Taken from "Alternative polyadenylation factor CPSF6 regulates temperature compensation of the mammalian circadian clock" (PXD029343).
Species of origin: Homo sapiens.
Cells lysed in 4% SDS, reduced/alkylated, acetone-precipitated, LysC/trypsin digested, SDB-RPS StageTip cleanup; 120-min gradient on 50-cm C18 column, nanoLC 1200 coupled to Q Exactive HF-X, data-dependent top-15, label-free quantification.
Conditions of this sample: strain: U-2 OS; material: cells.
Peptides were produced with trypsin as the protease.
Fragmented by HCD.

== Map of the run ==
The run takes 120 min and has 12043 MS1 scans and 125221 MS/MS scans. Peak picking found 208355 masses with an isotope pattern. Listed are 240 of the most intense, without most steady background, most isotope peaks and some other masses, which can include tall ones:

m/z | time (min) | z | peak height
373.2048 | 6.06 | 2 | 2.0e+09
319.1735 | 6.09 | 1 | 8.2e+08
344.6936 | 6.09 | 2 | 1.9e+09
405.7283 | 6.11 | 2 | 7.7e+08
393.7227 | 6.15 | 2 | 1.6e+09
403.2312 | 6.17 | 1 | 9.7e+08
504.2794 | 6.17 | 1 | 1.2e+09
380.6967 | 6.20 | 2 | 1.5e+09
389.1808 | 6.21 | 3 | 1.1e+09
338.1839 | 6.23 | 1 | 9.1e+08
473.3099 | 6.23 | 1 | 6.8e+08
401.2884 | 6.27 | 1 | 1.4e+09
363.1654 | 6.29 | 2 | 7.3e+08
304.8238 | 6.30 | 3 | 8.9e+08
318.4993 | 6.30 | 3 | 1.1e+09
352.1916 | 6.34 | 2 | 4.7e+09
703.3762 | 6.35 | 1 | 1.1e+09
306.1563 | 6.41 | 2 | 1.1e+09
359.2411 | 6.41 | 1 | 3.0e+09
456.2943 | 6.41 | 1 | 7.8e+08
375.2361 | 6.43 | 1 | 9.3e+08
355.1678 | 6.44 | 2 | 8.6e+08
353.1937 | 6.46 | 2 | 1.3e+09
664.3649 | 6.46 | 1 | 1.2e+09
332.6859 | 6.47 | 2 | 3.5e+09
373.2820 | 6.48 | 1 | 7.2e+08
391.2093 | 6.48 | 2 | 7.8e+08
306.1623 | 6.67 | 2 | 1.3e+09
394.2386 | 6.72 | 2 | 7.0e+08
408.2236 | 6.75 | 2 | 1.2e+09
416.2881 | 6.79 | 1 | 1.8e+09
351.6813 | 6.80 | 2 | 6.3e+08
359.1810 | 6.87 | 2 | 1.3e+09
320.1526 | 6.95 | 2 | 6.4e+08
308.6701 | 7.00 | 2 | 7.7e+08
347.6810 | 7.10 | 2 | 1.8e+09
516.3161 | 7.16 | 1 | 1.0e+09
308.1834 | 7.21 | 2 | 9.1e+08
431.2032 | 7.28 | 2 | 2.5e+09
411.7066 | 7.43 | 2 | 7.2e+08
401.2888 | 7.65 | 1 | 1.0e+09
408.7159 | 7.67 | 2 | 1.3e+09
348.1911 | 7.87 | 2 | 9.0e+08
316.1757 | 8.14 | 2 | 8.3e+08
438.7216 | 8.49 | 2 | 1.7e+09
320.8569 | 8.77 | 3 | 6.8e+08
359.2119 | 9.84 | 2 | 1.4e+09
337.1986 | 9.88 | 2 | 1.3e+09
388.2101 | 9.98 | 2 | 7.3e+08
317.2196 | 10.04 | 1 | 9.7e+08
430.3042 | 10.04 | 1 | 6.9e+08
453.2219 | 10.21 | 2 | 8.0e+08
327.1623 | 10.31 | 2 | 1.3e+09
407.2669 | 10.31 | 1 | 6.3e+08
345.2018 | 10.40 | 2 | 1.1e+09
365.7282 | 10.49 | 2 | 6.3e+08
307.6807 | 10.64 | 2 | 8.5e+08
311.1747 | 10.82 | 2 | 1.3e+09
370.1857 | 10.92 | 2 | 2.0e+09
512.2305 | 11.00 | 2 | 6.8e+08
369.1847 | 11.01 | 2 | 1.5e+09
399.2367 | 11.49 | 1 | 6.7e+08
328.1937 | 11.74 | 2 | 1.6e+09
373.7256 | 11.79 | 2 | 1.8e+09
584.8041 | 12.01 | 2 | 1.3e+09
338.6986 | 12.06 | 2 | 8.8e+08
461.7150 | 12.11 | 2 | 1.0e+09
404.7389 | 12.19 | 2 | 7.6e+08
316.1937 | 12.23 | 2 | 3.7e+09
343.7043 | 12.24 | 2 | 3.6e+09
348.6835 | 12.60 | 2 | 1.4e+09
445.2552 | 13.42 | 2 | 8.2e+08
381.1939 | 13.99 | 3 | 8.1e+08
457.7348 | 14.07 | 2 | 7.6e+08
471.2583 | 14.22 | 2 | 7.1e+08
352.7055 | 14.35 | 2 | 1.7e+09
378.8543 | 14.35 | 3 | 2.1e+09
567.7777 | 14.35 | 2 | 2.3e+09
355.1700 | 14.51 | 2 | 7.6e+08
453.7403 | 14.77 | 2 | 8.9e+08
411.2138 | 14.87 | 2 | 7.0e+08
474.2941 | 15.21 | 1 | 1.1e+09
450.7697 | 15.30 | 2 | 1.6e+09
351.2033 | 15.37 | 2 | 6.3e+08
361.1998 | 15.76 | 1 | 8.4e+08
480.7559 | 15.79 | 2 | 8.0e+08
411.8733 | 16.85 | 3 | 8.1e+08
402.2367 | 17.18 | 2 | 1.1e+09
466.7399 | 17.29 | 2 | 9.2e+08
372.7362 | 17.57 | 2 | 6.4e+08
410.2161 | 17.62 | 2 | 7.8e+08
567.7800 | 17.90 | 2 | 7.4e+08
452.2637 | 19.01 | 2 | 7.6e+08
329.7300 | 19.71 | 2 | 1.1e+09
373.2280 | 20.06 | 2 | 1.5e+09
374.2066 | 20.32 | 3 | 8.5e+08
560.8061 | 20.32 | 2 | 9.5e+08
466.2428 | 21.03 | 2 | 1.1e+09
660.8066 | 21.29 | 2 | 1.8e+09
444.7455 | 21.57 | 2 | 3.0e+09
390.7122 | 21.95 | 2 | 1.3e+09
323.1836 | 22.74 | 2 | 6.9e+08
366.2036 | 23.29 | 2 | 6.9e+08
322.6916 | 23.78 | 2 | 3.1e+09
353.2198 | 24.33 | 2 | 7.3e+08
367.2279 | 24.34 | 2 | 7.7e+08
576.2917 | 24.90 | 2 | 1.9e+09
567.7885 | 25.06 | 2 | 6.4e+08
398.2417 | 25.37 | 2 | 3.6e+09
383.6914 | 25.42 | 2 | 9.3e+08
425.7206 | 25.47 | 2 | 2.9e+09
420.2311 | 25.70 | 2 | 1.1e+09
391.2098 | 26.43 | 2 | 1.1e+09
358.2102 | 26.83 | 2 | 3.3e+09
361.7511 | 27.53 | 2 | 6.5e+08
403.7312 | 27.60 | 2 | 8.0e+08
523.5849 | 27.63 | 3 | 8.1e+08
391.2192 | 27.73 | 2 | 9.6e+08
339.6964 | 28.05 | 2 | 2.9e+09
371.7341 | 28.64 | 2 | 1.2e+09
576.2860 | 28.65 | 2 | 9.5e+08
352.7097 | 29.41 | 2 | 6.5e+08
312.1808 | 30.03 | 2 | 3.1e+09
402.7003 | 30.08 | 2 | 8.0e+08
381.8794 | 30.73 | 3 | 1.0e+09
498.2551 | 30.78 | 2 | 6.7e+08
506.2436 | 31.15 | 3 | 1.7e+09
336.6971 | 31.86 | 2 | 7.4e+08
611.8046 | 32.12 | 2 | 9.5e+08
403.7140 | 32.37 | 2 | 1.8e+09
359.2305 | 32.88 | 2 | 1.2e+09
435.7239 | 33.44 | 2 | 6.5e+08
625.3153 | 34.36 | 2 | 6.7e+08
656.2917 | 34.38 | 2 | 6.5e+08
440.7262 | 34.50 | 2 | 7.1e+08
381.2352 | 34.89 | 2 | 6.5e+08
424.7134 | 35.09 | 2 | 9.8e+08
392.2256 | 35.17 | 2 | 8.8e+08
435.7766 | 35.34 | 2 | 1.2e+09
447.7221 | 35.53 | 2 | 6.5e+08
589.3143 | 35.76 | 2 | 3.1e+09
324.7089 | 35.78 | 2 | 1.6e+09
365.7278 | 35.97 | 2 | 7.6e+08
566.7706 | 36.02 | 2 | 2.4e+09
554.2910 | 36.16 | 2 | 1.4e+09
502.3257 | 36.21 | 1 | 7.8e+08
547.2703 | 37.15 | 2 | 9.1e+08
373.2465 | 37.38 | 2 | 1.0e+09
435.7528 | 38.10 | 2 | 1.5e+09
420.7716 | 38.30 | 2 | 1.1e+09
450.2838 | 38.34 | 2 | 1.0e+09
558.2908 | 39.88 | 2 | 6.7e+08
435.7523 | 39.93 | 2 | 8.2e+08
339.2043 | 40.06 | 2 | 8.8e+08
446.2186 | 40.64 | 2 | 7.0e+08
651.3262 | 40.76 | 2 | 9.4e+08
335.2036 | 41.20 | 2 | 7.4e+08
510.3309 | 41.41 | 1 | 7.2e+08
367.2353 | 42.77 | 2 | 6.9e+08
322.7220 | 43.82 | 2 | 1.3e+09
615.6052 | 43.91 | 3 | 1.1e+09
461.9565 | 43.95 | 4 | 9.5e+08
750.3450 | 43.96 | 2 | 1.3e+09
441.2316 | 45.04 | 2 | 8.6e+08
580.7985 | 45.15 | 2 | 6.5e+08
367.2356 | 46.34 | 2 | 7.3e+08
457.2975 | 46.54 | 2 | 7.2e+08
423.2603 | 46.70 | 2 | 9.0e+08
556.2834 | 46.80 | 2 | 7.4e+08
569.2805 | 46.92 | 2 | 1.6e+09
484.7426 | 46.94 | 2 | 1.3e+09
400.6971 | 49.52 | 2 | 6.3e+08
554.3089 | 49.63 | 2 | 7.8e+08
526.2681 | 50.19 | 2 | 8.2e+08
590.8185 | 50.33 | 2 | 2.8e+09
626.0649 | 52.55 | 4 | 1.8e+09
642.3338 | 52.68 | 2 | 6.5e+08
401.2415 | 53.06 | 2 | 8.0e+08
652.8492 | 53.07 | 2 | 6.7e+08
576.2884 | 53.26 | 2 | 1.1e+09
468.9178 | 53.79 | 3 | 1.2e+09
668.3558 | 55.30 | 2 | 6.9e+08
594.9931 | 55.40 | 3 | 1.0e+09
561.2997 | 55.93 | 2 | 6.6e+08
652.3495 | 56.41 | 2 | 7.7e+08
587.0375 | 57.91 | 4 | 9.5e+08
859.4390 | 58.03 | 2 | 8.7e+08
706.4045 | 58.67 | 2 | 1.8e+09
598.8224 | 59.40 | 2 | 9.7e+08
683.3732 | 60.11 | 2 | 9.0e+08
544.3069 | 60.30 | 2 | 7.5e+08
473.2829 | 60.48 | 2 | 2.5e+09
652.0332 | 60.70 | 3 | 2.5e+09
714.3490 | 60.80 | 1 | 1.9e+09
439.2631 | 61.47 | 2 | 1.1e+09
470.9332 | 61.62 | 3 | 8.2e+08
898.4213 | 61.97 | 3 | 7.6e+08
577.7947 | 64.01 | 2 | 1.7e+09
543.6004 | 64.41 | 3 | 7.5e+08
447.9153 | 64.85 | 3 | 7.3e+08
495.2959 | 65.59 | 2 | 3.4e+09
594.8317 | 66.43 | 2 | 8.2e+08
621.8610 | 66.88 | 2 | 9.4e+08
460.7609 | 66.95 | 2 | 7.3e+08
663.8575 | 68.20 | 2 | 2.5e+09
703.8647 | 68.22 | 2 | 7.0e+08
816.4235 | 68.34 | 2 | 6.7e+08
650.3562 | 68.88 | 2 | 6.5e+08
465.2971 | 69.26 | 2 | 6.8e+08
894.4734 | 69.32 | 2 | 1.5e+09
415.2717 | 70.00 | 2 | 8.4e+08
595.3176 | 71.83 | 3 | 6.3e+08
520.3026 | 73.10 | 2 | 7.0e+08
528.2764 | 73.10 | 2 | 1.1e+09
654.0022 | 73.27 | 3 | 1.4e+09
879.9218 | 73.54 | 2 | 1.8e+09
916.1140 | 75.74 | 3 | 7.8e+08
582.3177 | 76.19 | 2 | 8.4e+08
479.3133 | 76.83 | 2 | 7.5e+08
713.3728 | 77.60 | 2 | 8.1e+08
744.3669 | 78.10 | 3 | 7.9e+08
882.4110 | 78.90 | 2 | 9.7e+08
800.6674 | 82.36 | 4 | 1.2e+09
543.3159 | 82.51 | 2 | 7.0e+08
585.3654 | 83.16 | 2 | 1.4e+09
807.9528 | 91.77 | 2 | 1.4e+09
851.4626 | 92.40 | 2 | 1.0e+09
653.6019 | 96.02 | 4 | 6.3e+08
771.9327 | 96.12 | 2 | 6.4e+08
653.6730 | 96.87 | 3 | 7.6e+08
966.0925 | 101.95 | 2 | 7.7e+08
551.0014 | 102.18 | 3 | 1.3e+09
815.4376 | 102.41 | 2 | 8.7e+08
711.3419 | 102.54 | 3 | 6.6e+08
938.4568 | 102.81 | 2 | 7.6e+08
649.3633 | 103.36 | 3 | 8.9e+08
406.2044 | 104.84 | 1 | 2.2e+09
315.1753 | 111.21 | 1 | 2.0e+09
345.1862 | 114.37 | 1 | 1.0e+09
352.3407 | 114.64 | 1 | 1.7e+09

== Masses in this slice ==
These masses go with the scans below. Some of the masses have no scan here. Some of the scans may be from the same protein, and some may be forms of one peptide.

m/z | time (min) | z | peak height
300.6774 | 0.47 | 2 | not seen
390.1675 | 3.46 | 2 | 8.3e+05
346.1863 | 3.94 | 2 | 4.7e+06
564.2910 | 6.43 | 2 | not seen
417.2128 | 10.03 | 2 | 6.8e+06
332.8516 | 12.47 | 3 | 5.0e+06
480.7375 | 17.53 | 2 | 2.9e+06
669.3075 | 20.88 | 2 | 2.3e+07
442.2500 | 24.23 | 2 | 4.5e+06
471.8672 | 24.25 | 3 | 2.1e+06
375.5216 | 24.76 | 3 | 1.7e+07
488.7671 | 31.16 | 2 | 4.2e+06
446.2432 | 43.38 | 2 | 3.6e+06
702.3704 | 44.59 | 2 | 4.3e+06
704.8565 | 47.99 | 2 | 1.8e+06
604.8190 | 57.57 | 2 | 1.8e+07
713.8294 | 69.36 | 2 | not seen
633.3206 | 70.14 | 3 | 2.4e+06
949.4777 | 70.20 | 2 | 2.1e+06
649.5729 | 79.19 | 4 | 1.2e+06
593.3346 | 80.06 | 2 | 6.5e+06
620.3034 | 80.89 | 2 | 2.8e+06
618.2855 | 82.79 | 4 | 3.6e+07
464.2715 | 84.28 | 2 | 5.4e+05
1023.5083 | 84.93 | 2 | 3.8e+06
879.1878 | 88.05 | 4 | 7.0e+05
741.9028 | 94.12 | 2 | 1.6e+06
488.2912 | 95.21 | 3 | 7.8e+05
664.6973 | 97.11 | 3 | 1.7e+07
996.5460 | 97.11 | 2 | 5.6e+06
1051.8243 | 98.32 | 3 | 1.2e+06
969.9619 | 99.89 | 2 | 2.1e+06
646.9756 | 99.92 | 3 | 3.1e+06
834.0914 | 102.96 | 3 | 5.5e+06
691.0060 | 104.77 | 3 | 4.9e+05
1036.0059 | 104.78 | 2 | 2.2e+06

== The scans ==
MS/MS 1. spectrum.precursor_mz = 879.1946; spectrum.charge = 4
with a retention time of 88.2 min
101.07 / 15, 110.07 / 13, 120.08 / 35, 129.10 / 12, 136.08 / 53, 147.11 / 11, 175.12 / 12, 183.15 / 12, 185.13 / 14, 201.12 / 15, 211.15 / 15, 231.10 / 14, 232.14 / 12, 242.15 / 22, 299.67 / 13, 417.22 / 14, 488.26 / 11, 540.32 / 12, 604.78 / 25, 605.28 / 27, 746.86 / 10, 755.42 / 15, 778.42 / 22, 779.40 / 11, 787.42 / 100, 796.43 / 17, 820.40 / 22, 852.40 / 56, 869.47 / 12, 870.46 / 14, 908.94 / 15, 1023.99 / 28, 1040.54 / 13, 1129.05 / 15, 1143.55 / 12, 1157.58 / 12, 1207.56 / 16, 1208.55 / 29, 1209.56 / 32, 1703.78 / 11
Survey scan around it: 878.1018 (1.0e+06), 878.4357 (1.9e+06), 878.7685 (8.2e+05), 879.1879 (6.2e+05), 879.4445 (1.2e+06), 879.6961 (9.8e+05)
Matched peaks: y1 147.11, y4 488.26, y8 869.47, y15 1703.78, y15^2 852.40, y16^2 908.94, y18^2 1023.99, y20^2 1129.05, y21^2 1157.58, b2 242.15, b5 540.32, b8 796.43, y1-18 129.10, y15-64^2 820.40, b8-18 778.42, b8-17 779.40, Imm-Q 101.07, Imm-Y 136.08
Rank 1: LQQGLAANPSGYGPLTELPDWSYADGRPAPPM[Oxidation]K
Confidence in the match: 0.90

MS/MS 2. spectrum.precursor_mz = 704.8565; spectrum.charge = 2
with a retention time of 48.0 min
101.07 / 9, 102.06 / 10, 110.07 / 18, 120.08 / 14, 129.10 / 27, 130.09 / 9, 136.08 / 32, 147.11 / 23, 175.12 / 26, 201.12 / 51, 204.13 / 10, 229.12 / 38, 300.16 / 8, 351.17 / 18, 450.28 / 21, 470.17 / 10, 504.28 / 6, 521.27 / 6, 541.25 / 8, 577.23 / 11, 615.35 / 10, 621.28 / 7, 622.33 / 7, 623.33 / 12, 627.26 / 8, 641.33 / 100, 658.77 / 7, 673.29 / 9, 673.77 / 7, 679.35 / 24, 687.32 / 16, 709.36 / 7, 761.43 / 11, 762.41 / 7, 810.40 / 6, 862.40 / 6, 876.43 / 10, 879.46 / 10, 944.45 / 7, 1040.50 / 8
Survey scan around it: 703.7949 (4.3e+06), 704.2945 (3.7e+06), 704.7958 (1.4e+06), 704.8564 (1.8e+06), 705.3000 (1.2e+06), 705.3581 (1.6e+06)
Matched peaks: y1 147.11, y2 204.13, y3 351.17, y5 521.27, y6 622.33, y7 679.35, y9 879.46, b2 229.12, b3 300.16, y1-18 129.10, y1-17 130.09, y7-64 615.35, a2 201.12, Imm-E 102.06
Rank 1: DIATETVGTGIM[Oxidation]GK
Confidence in the match: 0.99

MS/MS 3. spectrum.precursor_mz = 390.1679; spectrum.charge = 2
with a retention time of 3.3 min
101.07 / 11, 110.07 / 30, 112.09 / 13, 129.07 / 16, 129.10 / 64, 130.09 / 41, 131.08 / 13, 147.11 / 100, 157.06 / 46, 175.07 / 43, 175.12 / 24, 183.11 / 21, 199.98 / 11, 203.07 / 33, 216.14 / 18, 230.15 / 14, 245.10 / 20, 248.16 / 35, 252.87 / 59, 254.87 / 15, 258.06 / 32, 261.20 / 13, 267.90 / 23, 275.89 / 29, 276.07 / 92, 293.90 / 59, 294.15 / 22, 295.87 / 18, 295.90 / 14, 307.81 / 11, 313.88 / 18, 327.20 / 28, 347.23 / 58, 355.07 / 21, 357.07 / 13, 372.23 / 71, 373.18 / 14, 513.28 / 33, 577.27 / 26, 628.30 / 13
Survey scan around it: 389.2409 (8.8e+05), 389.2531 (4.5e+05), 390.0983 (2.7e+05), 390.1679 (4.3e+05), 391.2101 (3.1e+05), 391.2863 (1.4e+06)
Matched peaks: y1 147.11, y2 294.15, y5 577.27, b2 203.07, y1-18 129.10, y1-17 130.09, y2-64 230.15, y3-64 327.20, y6-64 628.30, a2 175.07
Rank 1: SDGEPM[Oxidation]K
Confidence in the match: 0.90

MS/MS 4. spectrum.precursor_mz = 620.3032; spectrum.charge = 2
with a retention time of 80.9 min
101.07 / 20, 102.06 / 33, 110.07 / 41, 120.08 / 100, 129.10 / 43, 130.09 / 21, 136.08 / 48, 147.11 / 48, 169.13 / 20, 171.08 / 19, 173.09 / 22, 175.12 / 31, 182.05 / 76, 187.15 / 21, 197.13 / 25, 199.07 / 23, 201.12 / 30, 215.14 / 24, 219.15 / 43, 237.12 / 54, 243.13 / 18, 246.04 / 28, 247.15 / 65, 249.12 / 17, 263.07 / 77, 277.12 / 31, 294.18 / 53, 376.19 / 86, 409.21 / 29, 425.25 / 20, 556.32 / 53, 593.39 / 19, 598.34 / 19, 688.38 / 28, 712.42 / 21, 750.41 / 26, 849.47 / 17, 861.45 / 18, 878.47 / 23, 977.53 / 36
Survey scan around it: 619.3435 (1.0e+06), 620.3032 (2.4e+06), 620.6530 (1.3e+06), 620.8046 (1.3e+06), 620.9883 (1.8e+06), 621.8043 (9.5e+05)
Matched peaks: y1 147.11, y2 294.18, y3 409.21, y6 750.41, y7 878.47, y8 977.53, b2 263.07, y1-18 129.10, y1-17 130.09, b2-64 199.07, int LDF 376.19, Imm-Q 101.07, Imm-F 120.08
Rank 1: DM[Oxidation]VQDLLDFK
Confidence in the match: 0.99

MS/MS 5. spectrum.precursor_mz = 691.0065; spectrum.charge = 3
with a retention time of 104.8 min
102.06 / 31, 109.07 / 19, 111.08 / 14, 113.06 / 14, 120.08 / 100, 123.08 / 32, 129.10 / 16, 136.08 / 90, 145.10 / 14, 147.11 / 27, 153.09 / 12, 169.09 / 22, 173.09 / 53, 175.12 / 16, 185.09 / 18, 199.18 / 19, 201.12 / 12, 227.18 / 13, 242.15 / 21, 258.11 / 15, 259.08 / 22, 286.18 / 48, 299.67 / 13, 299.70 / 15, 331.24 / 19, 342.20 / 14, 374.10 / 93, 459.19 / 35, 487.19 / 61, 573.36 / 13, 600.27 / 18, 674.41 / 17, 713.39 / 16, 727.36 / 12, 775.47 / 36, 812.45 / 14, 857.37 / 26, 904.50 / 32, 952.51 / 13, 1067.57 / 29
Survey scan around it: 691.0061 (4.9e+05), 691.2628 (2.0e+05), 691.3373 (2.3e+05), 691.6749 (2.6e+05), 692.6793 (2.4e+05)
Matched peaks: y1 147.11, y3 331.24, y5 573.36, y6 674.41, y7 775.47, y8 904.50, y9 1067.57, b2 259.08, b3 374.10, b4 487.19, b5 600.27, b7 857.37, y1-18 129.10, y12-18^2 727.36, a4 459.19, int LL-28 199.18, int LL 227.18, int LQ 242.15, int QE 258.11, int DLL 342.20, Imm-E 102.06, Imm-F 120.08, Imm-Y 136.08
Rank 1: [Gln->pyro-Glu]-QM[Oxidation]DLLQEFYETTLEALK
Confidence in the match: 0.99

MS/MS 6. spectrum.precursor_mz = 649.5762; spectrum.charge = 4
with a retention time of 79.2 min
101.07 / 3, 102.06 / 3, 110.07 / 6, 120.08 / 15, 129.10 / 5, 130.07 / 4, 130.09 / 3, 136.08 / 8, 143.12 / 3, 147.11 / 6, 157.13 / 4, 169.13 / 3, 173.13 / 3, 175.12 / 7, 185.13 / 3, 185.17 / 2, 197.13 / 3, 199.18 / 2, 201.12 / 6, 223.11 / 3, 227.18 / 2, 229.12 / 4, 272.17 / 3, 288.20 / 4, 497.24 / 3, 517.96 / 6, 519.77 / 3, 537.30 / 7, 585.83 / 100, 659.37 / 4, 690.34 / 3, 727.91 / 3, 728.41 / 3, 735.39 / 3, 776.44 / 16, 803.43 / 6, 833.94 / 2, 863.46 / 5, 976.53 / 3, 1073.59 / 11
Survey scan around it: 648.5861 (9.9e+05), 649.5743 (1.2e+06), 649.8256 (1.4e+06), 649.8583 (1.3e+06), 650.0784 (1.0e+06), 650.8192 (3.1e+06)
Matched peaks: y1 175.12, y2 288.20, y5 659.37, y11^2 727.91, y12^2 776.44, y12^3 517.96, Imm-E 102.06, Imm-H 110.07, Imm-F 120.08, y11^2 iso1 728.41
Rank 1: TNHSNIM[Oxidation]DDPFIREHIEELLR
Confidence in the match: 0.90

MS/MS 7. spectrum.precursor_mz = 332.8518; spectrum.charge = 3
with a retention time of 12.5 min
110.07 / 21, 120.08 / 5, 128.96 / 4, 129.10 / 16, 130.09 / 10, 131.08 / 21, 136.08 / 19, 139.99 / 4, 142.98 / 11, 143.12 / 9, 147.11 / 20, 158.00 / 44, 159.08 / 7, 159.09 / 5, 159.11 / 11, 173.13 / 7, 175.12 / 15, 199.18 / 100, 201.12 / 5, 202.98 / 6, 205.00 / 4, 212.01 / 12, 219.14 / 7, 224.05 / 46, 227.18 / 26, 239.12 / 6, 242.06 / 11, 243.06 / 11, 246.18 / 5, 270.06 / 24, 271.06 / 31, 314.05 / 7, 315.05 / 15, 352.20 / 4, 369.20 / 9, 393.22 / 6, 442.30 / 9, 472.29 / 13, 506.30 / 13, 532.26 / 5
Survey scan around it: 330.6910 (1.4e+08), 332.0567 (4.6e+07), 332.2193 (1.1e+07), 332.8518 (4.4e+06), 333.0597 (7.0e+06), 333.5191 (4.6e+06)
Matched peaks: y1 175.12, y3 369.20, y4 532.26, b2 239.12, b3 352.20, Imm-H 110.07, Imm-Y 136.08
Rank 1: HTLLYGHR
Confidence in the match: 0.80

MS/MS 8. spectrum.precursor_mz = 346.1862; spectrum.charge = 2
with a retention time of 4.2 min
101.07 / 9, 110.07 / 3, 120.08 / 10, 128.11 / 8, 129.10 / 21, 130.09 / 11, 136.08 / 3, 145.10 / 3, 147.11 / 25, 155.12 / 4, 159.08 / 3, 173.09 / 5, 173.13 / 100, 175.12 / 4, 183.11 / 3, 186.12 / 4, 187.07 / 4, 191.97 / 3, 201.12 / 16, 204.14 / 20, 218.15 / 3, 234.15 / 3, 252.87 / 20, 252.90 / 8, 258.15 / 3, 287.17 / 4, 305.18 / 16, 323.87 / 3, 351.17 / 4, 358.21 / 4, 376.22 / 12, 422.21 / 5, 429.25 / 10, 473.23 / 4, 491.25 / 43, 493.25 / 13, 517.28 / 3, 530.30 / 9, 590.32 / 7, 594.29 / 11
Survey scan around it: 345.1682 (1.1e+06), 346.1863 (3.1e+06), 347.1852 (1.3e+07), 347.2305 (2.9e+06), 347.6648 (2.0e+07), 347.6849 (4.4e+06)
Matched peaks: y1 147.11, y2 204.14, y3 305.18, y4 376.22, y5 491.25, y6 590.32, b2 201.12, y1-18 129.10, y1-17 130.09, y2-18 186.12, y3-18 287.17, y4-18 358.21, y5-18 473.23, b2-18 183.11, a2 173.13, int AT-28 145.10, int TG 159.08, int AT 173.09, int DA 187.07
Rank 1: TVDATGK
Confidence in the match: 0.99
Likely interfering peptide: VTAAM[Oxidation]GK, charge 2, m/z 347.19; its peaks: y3 351.17, y4 422.21, y5 493.25, y6 594.29

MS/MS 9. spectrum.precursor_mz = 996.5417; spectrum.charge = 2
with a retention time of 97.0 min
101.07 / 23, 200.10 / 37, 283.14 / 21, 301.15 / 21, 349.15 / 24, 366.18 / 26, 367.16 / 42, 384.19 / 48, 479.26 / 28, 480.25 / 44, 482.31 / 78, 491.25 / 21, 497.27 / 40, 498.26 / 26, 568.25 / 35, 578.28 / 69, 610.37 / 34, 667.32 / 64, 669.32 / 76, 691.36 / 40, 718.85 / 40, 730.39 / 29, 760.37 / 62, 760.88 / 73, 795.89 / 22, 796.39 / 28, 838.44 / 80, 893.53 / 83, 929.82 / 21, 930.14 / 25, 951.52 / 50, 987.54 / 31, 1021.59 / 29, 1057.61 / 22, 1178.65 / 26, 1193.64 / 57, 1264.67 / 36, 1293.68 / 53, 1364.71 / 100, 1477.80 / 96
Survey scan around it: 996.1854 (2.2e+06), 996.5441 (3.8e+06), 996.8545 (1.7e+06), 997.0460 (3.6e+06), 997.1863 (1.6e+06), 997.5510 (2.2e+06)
Matched peaks: y4 491.25, y5 578.28, y6 691.36, y7 838.44, y8 951.52, y10 1178.65, y11 1293.68, y12 1364.71, y13 1477.80, b2 200.10, b3 301.15, y13-18^2 730.39, b3-18 283.14, b4-18 384.19, b5-18 497.27, b5-17 498.26, a1 101.07, precursor-18^2 987.54
Rank 1: QATTIIADNIIFLSDQTK
Confidence in the match: 0.99

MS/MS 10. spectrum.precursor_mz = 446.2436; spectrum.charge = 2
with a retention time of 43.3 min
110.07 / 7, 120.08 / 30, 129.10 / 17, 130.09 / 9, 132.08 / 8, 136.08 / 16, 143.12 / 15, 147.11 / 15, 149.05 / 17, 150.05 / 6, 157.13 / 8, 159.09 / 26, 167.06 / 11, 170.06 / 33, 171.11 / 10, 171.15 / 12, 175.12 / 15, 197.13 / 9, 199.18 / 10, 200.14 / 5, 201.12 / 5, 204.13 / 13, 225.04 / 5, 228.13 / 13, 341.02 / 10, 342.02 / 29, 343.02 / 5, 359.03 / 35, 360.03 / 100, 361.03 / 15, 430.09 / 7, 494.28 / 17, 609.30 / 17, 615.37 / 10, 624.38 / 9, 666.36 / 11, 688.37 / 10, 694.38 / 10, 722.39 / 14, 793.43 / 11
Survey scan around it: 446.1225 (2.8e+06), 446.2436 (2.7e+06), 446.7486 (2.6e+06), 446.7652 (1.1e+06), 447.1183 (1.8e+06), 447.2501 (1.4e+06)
Matched peaks: y1 147.11, y2 204.13, y1-18 129.10, y1-17 130.09, y6-17 688.37, Imm-W 159.09
Rank 1: WQM[Oxidation]LIGK
Confidence in the match: 0.90

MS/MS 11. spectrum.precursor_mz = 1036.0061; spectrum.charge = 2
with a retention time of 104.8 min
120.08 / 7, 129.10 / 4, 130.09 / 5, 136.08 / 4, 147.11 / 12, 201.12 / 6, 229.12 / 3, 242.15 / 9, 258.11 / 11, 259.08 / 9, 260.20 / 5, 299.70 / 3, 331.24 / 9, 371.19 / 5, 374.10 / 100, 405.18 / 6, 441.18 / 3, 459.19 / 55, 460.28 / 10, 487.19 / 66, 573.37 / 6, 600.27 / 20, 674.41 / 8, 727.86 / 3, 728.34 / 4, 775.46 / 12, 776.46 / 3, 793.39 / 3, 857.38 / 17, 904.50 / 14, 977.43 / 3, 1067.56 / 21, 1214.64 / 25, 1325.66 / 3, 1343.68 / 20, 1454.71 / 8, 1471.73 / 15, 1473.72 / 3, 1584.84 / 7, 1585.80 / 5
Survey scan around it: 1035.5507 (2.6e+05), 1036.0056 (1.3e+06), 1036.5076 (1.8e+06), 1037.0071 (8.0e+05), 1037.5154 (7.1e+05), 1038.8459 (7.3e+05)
Same neutral mass as scan 5, at another charge and at about the same time. Shared peaks include scan 5's b7, y1, y3, y5, y6, y7, y8 and y9.
Matched peaks: y1 147.11, y2 260.20, y3 331.24, y4 460.28, y5 573.37, y6 674.41, y7 775.46, y8 904.50, y9 1067.56, y10 1214.64, y11 1343.68, y12 1471.73, y13 1584.84, b2 259.08, b3 374.10, b4 487.19, b5 600.27, b6 728.34, b7 857.38, y1-18 129.10, y1-17 130.09, y11-18 1325.66, y12-17 1454.71, y12-17^2 727.86, a4 459.19, int DL-28 201.12, int DL 229.12, int LQ 242.15, int QE 258.11, int LQE 371.19, int QEF 405.18, Imm-F 120.08, Imm-Y 136.08
Rank 1: [Gln->pyro-Glu]-QM[Oxidation]DLLQEFYETTLEALK
Confidence in the match: 0.99

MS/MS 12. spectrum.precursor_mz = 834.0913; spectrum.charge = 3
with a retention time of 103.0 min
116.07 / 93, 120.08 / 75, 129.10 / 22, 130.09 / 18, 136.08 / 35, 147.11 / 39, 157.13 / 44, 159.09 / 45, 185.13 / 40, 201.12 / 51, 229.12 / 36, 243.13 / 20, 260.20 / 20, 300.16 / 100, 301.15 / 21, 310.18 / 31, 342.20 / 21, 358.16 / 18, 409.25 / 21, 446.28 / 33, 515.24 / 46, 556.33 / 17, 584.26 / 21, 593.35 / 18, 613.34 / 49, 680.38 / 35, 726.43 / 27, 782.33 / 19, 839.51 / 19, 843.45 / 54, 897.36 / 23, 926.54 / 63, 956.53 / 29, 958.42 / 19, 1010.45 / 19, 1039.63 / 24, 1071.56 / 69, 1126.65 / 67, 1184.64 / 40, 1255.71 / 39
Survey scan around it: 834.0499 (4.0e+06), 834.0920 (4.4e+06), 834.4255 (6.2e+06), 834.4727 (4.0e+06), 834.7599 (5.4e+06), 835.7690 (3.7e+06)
Matched peaks: y1 147.11, y2 260.20, y3 446.28, y4 593.35, y5 680.38, y6 843.45, y7 956.53, y8 1071.56, y9 1184.64, b4 301.15, b10 958.42, y1-18 129.10, y1-17 130.09, int LLD 342.20, int YSFW 584.26, Imm-F 120.08, Imm-Y 136.08, Imm-W 159.09
Rank 1: ATGATQQDANASSLLDIYSFWLK
Confidence in the match: 0.99
Likely interfering peptide: ALDLESLSLLGFVYK, charge 2, m/z 834.47; its peaks: b2 185.13, b3 300.16, y2 310.18, y3 409.25, y5 613.34, y6 726.43, y8 926.54, y9 1039.63, y10 1126.65, y11 1255.71

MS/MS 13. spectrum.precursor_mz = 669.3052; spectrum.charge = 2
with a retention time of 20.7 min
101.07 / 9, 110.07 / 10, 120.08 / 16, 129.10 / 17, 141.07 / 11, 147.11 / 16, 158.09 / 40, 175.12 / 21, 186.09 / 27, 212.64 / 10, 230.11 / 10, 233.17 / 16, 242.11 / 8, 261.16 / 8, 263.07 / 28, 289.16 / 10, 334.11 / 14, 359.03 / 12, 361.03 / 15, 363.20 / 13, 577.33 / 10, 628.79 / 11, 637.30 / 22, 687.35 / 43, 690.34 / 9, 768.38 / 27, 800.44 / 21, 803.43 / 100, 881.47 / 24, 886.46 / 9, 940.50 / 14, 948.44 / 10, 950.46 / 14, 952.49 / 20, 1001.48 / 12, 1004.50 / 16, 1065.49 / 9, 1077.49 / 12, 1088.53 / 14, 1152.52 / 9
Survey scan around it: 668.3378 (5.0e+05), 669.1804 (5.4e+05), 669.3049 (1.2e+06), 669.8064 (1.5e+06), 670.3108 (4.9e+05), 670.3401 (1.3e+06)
Matched peaks: y1 175.12, y2 289.16, y6 687.35, y7 800.44, y9 1004.50, b2 263.07, b3 334.11, y1-17 158.09, y9-64 940.50, precursor-64^2 637.30, Imm-Q 101.07
Rank 1: M[Oxidation]DAGM[Oxidation]IGNQVNR
Confidence in the match: 0.90
Likely interfering peptide: NASDM[Oxidation]PETITSR, charge 2, m/z 669.30; its peaks: b2 186.09, y3 363.20, y5 577.33, y7 803.43, y8 950.46, y9 1065.49

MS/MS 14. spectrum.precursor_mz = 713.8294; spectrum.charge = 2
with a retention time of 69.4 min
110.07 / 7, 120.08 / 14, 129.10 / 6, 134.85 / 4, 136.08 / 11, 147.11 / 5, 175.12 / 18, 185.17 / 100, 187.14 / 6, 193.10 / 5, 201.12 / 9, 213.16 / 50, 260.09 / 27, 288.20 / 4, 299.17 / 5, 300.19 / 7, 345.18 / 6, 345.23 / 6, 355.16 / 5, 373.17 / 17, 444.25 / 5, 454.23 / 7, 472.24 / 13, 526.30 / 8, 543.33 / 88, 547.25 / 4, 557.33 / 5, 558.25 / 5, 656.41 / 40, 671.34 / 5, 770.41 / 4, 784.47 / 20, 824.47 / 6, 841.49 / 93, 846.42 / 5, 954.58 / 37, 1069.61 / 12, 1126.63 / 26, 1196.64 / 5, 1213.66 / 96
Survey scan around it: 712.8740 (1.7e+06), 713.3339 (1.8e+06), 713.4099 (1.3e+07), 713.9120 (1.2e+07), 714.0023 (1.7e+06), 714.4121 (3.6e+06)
Matched peaks: y1 175.12, y4 547.25, y6 846.42, Imm-F 120.08
Rank 1: TGFQM[Oxidation]WLEENR
Confidence in the match: 0.90
Likely interfering peptide: VLSGDLGQLPTGIR, charge 2, m/z 713.41; its peaks: b2 213.16, y2 288.20, b3 300.19, y3 345.23, b5 472.24, y5 543.33, y6 656.41, y7 784.47, y8 841.49, y9 954.58, y11 1126.63, y12 1213.66

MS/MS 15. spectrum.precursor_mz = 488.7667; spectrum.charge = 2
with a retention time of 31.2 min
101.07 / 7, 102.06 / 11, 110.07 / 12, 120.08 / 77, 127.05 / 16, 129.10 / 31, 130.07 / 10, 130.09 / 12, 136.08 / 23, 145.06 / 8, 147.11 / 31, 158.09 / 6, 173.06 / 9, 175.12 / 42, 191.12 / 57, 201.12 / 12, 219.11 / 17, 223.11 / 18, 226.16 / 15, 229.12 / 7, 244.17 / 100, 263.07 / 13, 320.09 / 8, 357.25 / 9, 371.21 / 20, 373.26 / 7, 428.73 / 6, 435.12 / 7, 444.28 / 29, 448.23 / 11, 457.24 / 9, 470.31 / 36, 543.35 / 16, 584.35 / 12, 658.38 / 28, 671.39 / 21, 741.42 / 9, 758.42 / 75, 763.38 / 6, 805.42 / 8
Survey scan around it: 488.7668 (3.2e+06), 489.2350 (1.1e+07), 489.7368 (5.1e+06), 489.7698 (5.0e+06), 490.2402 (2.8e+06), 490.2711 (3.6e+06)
Matched peaks: y1 175.12, y3 373.26, y4 470.31, y5 584.35, y6 671.39, y7 758.42, b2 219.11, y1-17 158.09, a2 191.12, Imm-F 120.08
Rank 1: AFSSNPVVR
Confidence in the match: 0.99
Likely interfering peptide: GDM[Oxidation]DVSLPK, charge 2, m/z 489.24; its peaks: y1 147.11, b2 173.06, y2 244.17, b3 320.09, y3 357.25, b4 435.12, y4 444.28, y5 543.35, y6 658.38, y7 805.42

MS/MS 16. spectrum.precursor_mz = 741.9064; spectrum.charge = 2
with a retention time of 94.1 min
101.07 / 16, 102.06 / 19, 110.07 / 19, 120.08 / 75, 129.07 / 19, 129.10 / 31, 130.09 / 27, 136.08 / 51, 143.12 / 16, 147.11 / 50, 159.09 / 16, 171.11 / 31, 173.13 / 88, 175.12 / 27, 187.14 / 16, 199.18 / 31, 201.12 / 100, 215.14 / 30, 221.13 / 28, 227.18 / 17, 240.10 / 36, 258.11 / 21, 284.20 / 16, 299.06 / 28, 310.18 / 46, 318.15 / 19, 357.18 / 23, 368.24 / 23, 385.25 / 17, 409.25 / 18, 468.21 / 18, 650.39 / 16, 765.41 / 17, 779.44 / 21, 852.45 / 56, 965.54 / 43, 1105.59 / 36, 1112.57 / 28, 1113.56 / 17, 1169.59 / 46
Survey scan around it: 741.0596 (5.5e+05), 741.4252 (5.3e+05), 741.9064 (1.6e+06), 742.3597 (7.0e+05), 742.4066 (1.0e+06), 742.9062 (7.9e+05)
Matched peaks: y1 147.11, y2 310.18, y3 409.25, y5 650.39, y6 765.41, y7 852.45, y8 965.54, y9 1112.57, y10 1169.59, b2 201.12, y1-18 129.10, y1-17 130.09, y10-64 1105.59, a2 173.13, int LG-28 143.12, int LG 171.11, int LL-28 199.18, int LL 227.18, int LLG 284.20, int LGM[Oxidation] 318.15, int DLQ 357.18, Imm-Q 101.07, Imm-Y 136.08
Rank 1: SLLGM[Oxidation]LSDLQVYK
Confidence in the match: 0.90

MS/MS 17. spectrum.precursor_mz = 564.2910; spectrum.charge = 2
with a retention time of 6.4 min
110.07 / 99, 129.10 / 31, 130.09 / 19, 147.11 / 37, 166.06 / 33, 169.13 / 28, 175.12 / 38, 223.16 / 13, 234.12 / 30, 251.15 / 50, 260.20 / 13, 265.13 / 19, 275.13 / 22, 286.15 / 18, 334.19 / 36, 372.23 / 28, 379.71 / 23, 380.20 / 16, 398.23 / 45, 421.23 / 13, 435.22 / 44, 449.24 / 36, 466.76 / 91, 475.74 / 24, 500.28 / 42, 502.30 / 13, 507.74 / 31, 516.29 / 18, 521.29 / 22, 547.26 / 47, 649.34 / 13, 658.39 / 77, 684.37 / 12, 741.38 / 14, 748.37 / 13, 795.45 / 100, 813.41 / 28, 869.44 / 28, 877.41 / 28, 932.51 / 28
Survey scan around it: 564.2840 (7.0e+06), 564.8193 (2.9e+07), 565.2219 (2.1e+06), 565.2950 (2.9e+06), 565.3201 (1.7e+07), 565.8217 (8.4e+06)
Matched peaks: y1 147.11, y2 260.20, y6 748.37, y7 877.41, b2 251.15, b3 380.20, y1-18 129.10, y1-17 130.09, a2 223.16, Imm-H 110.07
Rank 1: HLETEEELK
Confidence in the match: 0.90

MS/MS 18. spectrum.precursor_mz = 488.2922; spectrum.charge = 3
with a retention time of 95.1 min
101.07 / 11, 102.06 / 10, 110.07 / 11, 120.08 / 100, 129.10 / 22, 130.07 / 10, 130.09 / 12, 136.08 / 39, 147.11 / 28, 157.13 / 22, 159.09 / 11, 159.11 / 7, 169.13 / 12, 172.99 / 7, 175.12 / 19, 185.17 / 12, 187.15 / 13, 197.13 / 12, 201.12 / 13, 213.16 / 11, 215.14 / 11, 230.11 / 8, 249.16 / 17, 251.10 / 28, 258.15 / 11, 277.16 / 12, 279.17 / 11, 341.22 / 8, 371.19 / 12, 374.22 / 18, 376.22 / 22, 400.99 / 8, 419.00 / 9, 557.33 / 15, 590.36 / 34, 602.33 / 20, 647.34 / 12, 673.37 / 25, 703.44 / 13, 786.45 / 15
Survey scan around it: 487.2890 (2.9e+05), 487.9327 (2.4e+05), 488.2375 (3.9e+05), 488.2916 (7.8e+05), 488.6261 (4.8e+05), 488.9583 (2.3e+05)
Matched peaks: none
Rank 1: unidentified

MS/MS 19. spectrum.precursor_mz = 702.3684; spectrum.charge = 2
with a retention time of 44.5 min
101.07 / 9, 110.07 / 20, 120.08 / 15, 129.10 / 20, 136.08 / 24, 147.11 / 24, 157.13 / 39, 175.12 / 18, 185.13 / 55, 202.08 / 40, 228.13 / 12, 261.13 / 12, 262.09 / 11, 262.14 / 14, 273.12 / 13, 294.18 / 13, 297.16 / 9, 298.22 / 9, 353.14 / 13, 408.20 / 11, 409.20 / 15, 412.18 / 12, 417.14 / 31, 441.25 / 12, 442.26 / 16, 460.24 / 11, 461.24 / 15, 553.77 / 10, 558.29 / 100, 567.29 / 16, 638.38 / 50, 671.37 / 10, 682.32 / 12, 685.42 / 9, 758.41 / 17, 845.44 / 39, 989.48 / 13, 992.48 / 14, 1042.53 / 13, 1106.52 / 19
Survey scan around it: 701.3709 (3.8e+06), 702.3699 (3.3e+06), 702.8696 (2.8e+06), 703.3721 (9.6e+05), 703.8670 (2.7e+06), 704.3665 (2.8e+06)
Matched peaks: y1 147.11, y2 262.14, y5 558.29, y6 671.37, y7 758.41, y8 845.44, y9 992.48, y10 1106.52, y10^2 553.77, b2 185.13, b3 298.22, y1-18 129.10, y10-64 1042.53, a2 157.13, int IN 228.13, int NM[Oxidation] 262.09, int PAQ 297.16, int PAQD 412.18, Imm-Q 101.07
Rank 1: ALINM[Oxidation]SSLPAQDK
Confidence in the match: 0.99

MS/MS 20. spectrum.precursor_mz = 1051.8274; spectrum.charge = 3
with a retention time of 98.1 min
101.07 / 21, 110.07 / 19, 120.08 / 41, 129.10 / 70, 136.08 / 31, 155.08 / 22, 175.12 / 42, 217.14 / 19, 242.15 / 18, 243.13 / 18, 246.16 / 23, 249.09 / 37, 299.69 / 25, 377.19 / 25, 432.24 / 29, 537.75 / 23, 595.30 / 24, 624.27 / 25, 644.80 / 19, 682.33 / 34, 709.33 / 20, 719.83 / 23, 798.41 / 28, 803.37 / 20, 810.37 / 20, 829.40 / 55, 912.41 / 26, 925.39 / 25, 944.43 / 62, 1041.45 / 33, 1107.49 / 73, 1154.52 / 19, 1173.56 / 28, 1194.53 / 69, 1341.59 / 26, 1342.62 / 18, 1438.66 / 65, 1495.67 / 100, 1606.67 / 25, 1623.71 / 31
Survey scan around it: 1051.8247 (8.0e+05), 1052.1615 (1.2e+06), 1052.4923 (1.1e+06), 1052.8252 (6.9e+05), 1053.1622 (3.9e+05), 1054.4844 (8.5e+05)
Matched peaks: y1 175.12, y2 246.16, y3 432.24, y4 595.30, y5 682.33, y6 829.40, y7 944.43, y8 1107.49, y9 1194.53, y10 1341.59, y11 1438.66, y11^2 719.83, y12 1495.67, y13 1623.71, b2 249.09, b3 377.19, b9^2 537.75, b10 1173.56, b11^2 644.80, b12^2 709.33, y13-18^2 803.37, b20-17^2 1154.52, int GP 155.08, int LQ 242.15, int EL 243.13, Imm-Q 101.07, Imm-F 120.08, Imm-Y 136.08
Rank 1: M[Oxidation]TKPPVQEM[Oxidation]VDELQGPFSYDFSYWAR
Confidence in the match: 0.99

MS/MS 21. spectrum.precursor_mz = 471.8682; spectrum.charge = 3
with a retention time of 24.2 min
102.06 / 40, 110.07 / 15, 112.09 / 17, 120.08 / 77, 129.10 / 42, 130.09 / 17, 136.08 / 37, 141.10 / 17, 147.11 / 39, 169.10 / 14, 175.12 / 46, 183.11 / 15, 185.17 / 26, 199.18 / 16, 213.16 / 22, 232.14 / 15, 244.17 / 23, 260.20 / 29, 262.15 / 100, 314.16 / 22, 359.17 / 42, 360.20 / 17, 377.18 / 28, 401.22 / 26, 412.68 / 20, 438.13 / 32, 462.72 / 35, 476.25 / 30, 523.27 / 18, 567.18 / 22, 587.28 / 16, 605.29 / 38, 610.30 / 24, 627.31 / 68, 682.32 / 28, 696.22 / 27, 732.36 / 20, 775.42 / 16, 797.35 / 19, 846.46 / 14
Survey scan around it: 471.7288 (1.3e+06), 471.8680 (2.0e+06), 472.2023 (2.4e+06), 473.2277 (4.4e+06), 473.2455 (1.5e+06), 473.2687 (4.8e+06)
Matched peaks: y1 175.12, y2 262.15, y3 377.18, y4 476.25, y5 605.29, b3 438.13, b4 567.18, b5 696.22, y3-18 359.17, y5-18 587.28, Imm-E 102.06, Imm-R-17 112.09
Rank 1: VREEEIEVDSR plus an iron(III) ion in place of three protons (+52.911 Da), site not determined
Confidence in the match: 0.90

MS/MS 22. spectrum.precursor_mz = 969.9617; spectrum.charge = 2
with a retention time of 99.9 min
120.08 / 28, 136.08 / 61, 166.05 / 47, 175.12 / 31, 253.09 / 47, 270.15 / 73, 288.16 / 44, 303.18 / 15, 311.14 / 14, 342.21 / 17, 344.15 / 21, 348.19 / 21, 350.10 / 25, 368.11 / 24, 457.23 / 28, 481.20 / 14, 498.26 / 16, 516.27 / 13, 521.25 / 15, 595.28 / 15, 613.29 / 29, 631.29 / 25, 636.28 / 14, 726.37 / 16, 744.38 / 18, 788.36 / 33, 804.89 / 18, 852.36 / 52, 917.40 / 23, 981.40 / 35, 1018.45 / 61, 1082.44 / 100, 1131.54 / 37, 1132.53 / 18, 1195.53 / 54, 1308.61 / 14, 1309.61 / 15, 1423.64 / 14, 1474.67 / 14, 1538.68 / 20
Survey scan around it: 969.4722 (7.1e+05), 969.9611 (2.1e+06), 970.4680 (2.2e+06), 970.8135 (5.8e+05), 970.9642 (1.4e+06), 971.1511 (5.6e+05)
Matched peaks: y1 175.12, y2 303.18, y4 521.25, y5 636.28, y7 852.36, y8 981.40, y9 1082.44, y10 1195.53, y11 1308.61, y12 1423.64, y13 1538.68, b3 288.16, b5 516.27, b6 631.29, b7 744.38, y7-64 788.36, y8-64 917.40, y9-64 1018.45, y10-64 1131.54, y13-64 1474.67, b3-18 270.15, b5-18 498.26, b6-18 613.29, b7-18 726.37, int LLD 342.21, int LDD 344.15, int LLDD 457.23, y11 iso1 1309.61
Rank 1: SSLLDDLLTESEDM[Oxidation]AQR
Confidence in the match: 0.99

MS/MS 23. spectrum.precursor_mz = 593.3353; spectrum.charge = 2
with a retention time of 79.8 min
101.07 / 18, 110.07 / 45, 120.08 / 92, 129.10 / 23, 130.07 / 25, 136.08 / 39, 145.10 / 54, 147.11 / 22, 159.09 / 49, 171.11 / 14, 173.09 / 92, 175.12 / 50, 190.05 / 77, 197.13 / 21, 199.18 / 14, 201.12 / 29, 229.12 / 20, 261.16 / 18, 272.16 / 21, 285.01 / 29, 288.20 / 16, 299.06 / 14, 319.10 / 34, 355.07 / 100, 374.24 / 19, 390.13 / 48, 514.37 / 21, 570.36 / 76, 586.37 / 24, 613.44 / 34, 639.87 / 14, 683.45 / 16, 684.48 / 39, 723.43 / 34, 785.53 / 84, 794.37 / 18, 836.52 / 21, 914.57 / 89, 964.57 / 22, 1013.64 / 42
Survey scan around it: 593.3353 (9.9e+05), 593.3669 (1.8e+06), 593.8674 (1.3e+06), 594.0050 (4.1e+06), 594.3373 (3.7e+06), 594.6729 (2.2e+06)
Matched peaks: y1 147.11, y2 261.16, y3 374.24, y5 570.36, y6 683.45, b1 190.05, b2 319.10, b3 390.13, y1-18 129.10
Rank 1: [Acetyl]-M[Oxidation]EALIPVINK
Confidence in the match: 0.99
Likely interfering peptide: TAVETAVLLLR, charge 2, m/z 593.37; its peaks: b2 173.09, y1 175.12, b3 272.16, y2 288.20, y4 514.37, y5 613.44, y6 684.48, y7 785.53, y8 914.57, y9 1013.64

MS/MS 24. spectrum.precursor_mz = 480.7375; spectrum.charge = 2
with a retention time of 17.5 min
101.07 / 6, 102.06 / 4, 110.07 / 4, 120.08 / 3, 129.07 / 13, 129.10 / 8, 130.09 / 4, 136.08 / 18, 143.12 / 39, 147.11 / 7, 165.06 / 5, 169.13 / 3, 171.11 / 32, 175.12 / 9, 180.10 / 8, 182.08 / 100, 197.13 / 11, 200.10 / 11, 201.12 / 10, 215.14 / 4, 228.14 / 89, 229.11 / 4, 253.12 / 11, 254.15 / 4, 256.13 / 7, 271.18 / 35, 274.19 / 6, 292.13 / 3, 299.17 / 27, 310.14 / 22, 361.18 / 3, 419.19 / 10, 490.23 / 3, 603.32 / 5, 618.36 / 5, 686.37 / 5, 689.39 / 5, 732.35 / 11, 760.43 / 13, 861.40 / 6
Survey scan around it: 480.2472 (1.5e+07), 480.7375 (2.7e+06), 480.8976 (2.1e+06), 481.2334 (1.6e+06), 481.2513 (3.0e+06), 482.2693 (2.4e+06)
Matched peaks: y1 175.12, y3 361.18, y4 490.23, y5 603.32, y6 732.35, y7 861.40, a2 201.12, Imm-E 102.06
Rank 1: VEELEGER
Confidence in the match: 0.90

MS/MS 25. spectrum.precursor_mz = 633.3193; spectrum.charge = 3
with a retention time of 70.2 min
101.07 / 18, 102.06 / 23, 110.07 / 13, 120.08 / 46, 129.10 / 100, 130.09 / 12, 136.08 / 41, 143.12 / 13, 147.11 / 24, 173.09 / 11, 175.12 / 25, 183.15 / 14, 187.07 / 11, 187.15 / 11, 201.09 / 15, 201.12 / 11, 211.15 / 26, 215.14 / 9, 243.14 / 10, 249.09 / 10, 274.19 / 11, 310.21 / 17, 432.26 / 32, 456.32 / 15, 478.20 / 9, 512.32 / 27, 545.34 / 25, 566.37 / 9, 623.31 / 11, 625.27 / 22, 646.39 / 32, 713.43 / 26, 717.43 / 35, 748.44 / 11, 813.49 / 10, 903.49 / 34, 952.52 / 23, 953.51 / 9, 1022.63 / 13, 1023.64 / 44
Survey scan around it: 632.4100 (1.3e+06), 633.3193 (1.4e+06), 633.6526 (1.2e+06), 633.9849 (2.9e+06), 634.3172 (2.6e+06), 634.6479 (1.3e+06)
Matched peaks: y1 175.12, y4 432.26, y5 545.34, y6 646.39, y7 717.43, y9 903.49, b2 249.09, b4 478.20, b5 625.27, Imm-Q 101.07, Imm-E 102.06, Imm-F 120.08
Rank 1: TM[Oxidation]TQFLEQGEATLSVAR
Confidence in the match: 0.99

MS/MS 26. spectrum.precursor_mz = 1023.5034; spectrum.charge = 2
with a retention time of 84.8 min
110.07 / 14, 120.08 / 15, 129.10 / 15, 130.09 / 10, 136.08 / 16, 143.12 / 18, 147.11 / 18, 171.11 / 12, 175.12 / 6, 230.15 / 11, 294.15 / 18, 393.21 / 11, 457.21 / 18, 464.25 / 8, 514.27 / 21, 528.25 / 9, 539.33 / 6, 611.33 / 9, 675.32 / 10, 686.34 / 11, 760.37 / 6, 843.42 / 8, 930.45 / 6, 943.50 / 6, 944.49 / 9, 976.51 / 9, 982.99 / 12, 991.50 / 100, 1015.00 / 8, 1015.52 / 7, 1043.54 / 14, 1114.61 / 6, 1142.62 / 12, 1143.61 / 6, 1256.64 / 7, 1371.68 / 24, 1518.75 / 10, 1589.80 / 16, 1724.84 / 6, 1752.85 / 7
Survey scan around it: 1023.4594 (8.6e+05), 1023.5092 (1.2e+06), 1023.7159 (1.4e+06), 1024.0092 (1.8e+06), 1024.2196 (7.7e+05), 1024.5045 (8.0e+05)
Matched peaks: y1 147.11, y2 294.15, y3 457.21, y4 528.25, y5 675.32, b4 514.27, b7 843.42, b8 930.45, b9 1043.54, b10 1142.62, b11 1256.64, b12 1371.68, b12^2 686.34, b13 1518.75, b14 1589.80, b15 1752.85, y1-18 129.10, y1-17 130.09, y2-64 230.15, y4-64 464.25, y5-64 611.33, a10 1114.61, precursor-64^2 991.50, precursor-17^2 1015.00, Imm-F 120.08, Imm-Y 136.08
Rank 1: RLEDLSESIVNDFAYM[Oxidation]K
Confidence in the match: 0.99

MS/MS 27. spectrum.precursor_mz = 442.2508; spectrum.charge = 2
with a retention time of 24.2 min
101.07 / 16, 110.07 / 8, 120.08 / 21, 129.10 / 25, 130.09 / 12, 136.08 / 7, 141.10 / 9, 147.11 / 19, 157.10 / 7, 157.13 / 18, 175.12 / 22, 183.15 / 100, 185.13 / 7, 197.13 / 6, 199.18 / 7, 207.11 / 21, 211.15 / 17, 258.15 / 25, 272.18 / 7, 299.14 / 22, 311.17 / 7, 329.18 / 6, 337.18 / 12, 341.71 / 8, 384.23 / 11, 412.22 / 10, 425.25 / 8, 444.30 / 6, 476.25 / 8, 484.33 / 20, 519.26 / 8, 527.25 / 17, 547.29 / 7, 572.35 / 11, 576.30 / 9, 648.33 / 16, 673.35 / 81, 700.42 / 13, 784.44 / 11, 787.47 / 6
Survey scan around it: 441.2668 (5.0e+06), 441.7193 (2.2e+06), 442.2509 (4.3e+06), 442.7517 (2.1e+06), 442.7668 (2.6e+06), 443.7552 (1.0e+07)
Matched peaks: y1 175.12, y4 484.33, y7 784.44, b2 157.10, a2 129.10, Imm-Q 101.07
Rank 1: VGQDPVLR
Confidence in the match: 0.60
Runners-up: PIPSNIDK [0.15]
Another sequence also explains some of the peaks.

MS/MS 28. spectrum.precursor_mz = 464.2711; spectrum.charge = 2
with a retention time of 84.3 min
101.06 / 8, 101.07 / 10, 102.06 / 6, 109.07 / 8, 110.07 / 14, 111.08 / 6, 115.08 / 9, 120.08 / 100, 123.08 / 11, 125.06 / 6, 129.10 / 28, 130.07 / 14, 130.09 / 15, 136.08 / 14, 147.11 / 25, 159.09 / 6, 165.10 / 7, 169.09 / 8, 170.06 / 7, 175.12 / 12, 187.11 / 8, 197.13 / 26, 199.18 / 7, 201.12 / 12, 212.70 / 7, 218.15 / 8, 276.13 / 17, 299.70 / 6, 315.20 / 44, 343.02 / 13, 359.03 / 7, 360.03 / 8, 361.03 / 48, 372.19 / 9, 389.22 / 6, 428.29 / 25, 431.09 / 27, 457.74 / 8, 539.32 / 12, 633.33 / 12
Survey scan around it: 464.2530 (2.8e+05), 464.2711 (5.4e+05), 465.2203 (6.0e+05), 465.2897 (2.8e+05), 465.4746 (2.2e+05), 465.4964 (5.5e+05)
Matched peaks: y1 147.11, y2 218.15, y3 315.20, y4 428.29, b3 372.19, y1-18 129.10, y1-17 130.09, y2-17 201.12, y5-17 539.32, a2 197.13, int FQ 276.13, int LFQ 389.22, Imm-Q 101.07, Imm-F 120.08
Rank 1: [Gln->pyro-Glu]-QLFQLPAK
Confidence in the match: 0.99

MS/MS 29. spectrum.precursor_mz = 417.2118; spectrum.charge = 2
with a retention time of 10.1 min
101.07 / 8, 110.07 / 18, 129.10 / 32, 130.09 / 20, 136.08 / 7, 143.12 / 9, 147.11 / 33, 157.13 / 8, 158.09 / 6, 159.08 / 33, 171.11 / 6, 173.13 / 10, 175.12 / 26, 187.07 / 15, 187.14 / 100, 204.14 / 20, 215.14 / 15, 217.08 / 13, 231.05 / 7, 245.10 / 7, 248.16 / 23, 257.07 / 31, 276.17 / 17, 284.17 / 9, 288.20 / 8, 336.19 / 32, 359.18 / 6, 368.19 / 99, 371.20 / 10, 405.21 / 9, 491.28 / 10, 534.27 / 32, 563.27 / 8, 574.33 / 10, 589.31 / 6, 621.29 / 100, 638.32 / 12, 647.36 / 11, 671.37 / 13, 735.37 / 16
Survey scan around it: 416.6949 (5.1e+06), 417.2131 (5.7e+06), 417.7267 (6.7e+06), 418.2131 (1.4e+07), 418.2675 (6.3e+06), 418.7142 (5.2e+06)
Matched peaks: y1 147.11, y2 284.17, y3 371.20, y4 534.27, y5 647.36, b2 187.07, y1-18 129.10, y1-17 130.09, a2 159.08, Imm-H 110.07, Imm-Y 136.08
Rank 1: DAIYSHK
Confidence in the match: 0.95

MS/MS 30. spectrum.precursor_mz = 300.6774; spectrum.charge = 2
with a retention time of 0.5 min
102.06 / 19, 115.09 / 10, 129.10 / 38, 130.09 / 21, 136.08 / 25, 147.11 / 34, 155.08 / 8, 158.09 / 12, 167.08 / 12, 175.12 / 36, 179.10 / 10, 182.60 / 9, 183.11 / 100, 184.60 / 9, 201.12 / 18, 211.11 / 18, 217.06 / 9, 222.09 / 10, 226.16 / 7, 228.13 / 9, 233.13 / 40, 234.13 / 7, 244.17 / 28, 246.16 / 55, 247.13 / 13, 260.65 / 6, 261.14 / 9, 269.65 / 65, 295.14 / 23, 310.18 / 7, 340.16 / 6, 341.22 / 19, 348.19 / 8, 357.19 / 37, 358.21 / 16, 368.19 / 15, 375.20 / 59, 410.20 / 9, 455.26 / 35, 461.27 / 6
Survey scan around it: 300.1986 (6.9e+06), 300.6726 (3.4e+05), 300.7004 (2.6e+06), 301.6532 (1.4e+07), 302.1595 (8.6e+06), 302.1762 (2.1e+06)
Matched peaks: y1 147.11, y2 244.17, y4 358.21, b5 357.19, b5^2 179.10, y1-18 129.10, y1-17 130.09, y2-18 226.16, b5-17 340.16
Rank 1: KGGGGPK
Confidence in the match: 0.50

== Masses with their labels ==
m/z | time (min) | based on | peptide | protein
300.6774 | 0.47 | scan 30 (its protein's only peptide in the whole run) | KGGGGPK (only a guess) | ST14, if the peptide is right (rests on one peptide)
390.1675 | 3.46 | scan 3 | SDGEPM[Oxidation]K | NOMO1 (or a close relative)
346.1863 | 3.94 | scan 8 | TVDATGK | PRPF3
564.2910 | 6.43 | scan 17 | HLETEEELK | CENPE
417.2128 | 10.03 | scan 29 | DAIYSHK | ZC3HAV1
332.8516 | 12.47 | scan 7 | HTLLYGHR (uncertain) | LGALS8, if the peptide is right
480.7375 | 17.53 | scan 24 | VEELEGER | MAD1L1
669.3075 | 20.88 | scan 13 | M[Oxidation]DAGM[Oxidation]IGNQVNR | NAA35
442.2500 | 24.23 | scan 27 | VGQDPVLR (uncertain) | SSBP1, if the peptide is right
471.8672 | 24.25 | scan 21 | VREEEIEVDSR with an iron(III) ion in place of three protons (+52.911 Da); the site is not settled | NOLC1
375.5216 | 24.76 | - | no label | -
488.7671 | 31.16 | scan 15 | AFSSNPVVR | NCBP3
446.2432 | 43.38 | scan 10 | WQM[Oxidation]LIGK | ZC3HAV1
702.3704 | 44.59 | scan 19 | ALINM[Oxidation]SSLPAQDK | NCBP3
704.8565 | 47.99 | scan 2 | DIATETVGTGIM[Oxidation]GK | OCRL
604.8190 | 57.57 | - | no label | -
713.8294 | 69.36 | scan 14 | TGFQM[Oxidation]WLEENR | WDHD1
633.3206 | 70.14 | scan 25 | TM[Oxidation]TQFLEQGEATLSVAR | FAHD2A (or a close relative)
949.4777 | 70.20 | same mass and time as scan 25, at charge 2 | TM[Oxidation]TQFLEQGEATLSVAR | FAHD2A (or a close relative)
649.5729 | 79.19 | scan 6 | TNHSNIM[Oxidation]DDPFIREHIEELLR | COPS2
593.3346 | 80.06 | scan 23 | [Acetyl]-M[Oxidation]EALIPVINK | DNM1L
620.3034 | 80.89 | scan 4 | DM[Oxidation]VQDLLDFK | CUL4A
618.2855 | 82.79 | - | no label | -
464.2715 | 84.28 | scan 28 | [Gln->pyro-Glu]-QLFQLPAK | MORF4L2
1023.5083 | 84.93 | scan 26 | RLEDLSESIVNDFAYM[Oxidation]K | TMED10
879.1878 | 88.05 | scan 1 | LQQGLAANPSGYGPLTELPDWSYADGRPAPPM[Oxidation]K | MRPL52
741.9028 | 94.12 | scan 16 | SLLGM[Oxidation]LSDLQVYK | CUL4A
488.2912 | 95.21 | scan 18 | no label | -
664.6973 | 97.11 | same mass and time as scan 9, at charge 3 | QATTIIADNIIFLSDQTK | SSBP1
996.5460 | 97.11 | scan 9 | QATTIIADNIIFLSDQTK | SSBP1
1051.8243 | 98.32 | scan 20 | M[Oxidation]TKPPVQEM[Oxidation]VDELQGPFSYDFSYWAR | NOMO1 (or a close relative)
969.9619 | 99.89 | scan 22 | SSLLDDLLTESEDM[Oxidation]AQR | DNM1L
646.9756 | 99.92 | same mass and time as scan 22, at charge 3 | SSLLDDLLTESEDM[Oxidation]AQR | DNM1L
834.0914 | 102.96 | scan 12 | ATGATQQDANASSLLDIYSFWLK | NOLC1
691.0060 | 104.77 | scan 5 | [Gln->pyro-Glu]-QM[Oxidation]DLLQEFYETTLEALK | COPS2
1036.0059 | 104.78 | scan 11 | [Gln->pyro-Glu]-QM[Oxidation]DLLQEFYETTLEALK | COPS2

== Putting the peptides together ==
- Scans 3 and 20: 2 peptides of BOS complex subunit NOMO1 (NOMO1, Q15155). These scans cover residues 225-231 and 733-758 of its 1222 residues. Each could also come from a close relative.
- Scans 4 and 16: 2 peptides of Cullin-4A (CUL4A, Q13619). These scans cover residues 216-228 and 360-369 of its 759 residues.
- Scans 5, 6 and 11: 2 peptides of COP9 signalosome complex subunit 2 (COPS2, P61201). These scans cover residues 124-140 and 332-352 of its 443 residues.
- Scans 10 and 29: 2 peptides of Zinc finger CCCH-type antiviral protein 1 (ZC3HAV1, Q7Z2W4). These scans cover residues 538-544 and 823-829 of its 902 residues.
- Scans 12 and 21: 2 peptides of Nucleolar and coiled-body phosphoprotein 1 (NOLC1, Q14978). These scans cover residues 37-59 and 628-638 of its 699 residues.
- Scans 15 and 19: 2 peptides of Nuclear cap-binding protein subunit 3 (NCBP3, Q53F19). These scans cover residues 174-186 and 504-512 of its 620 residues.
- Scans 22 and 23: 2 peptides of Dynamin-1-like protein (DNM1L, O00429). These scans cover residues 1-10 and 693-709 of its 736 residues.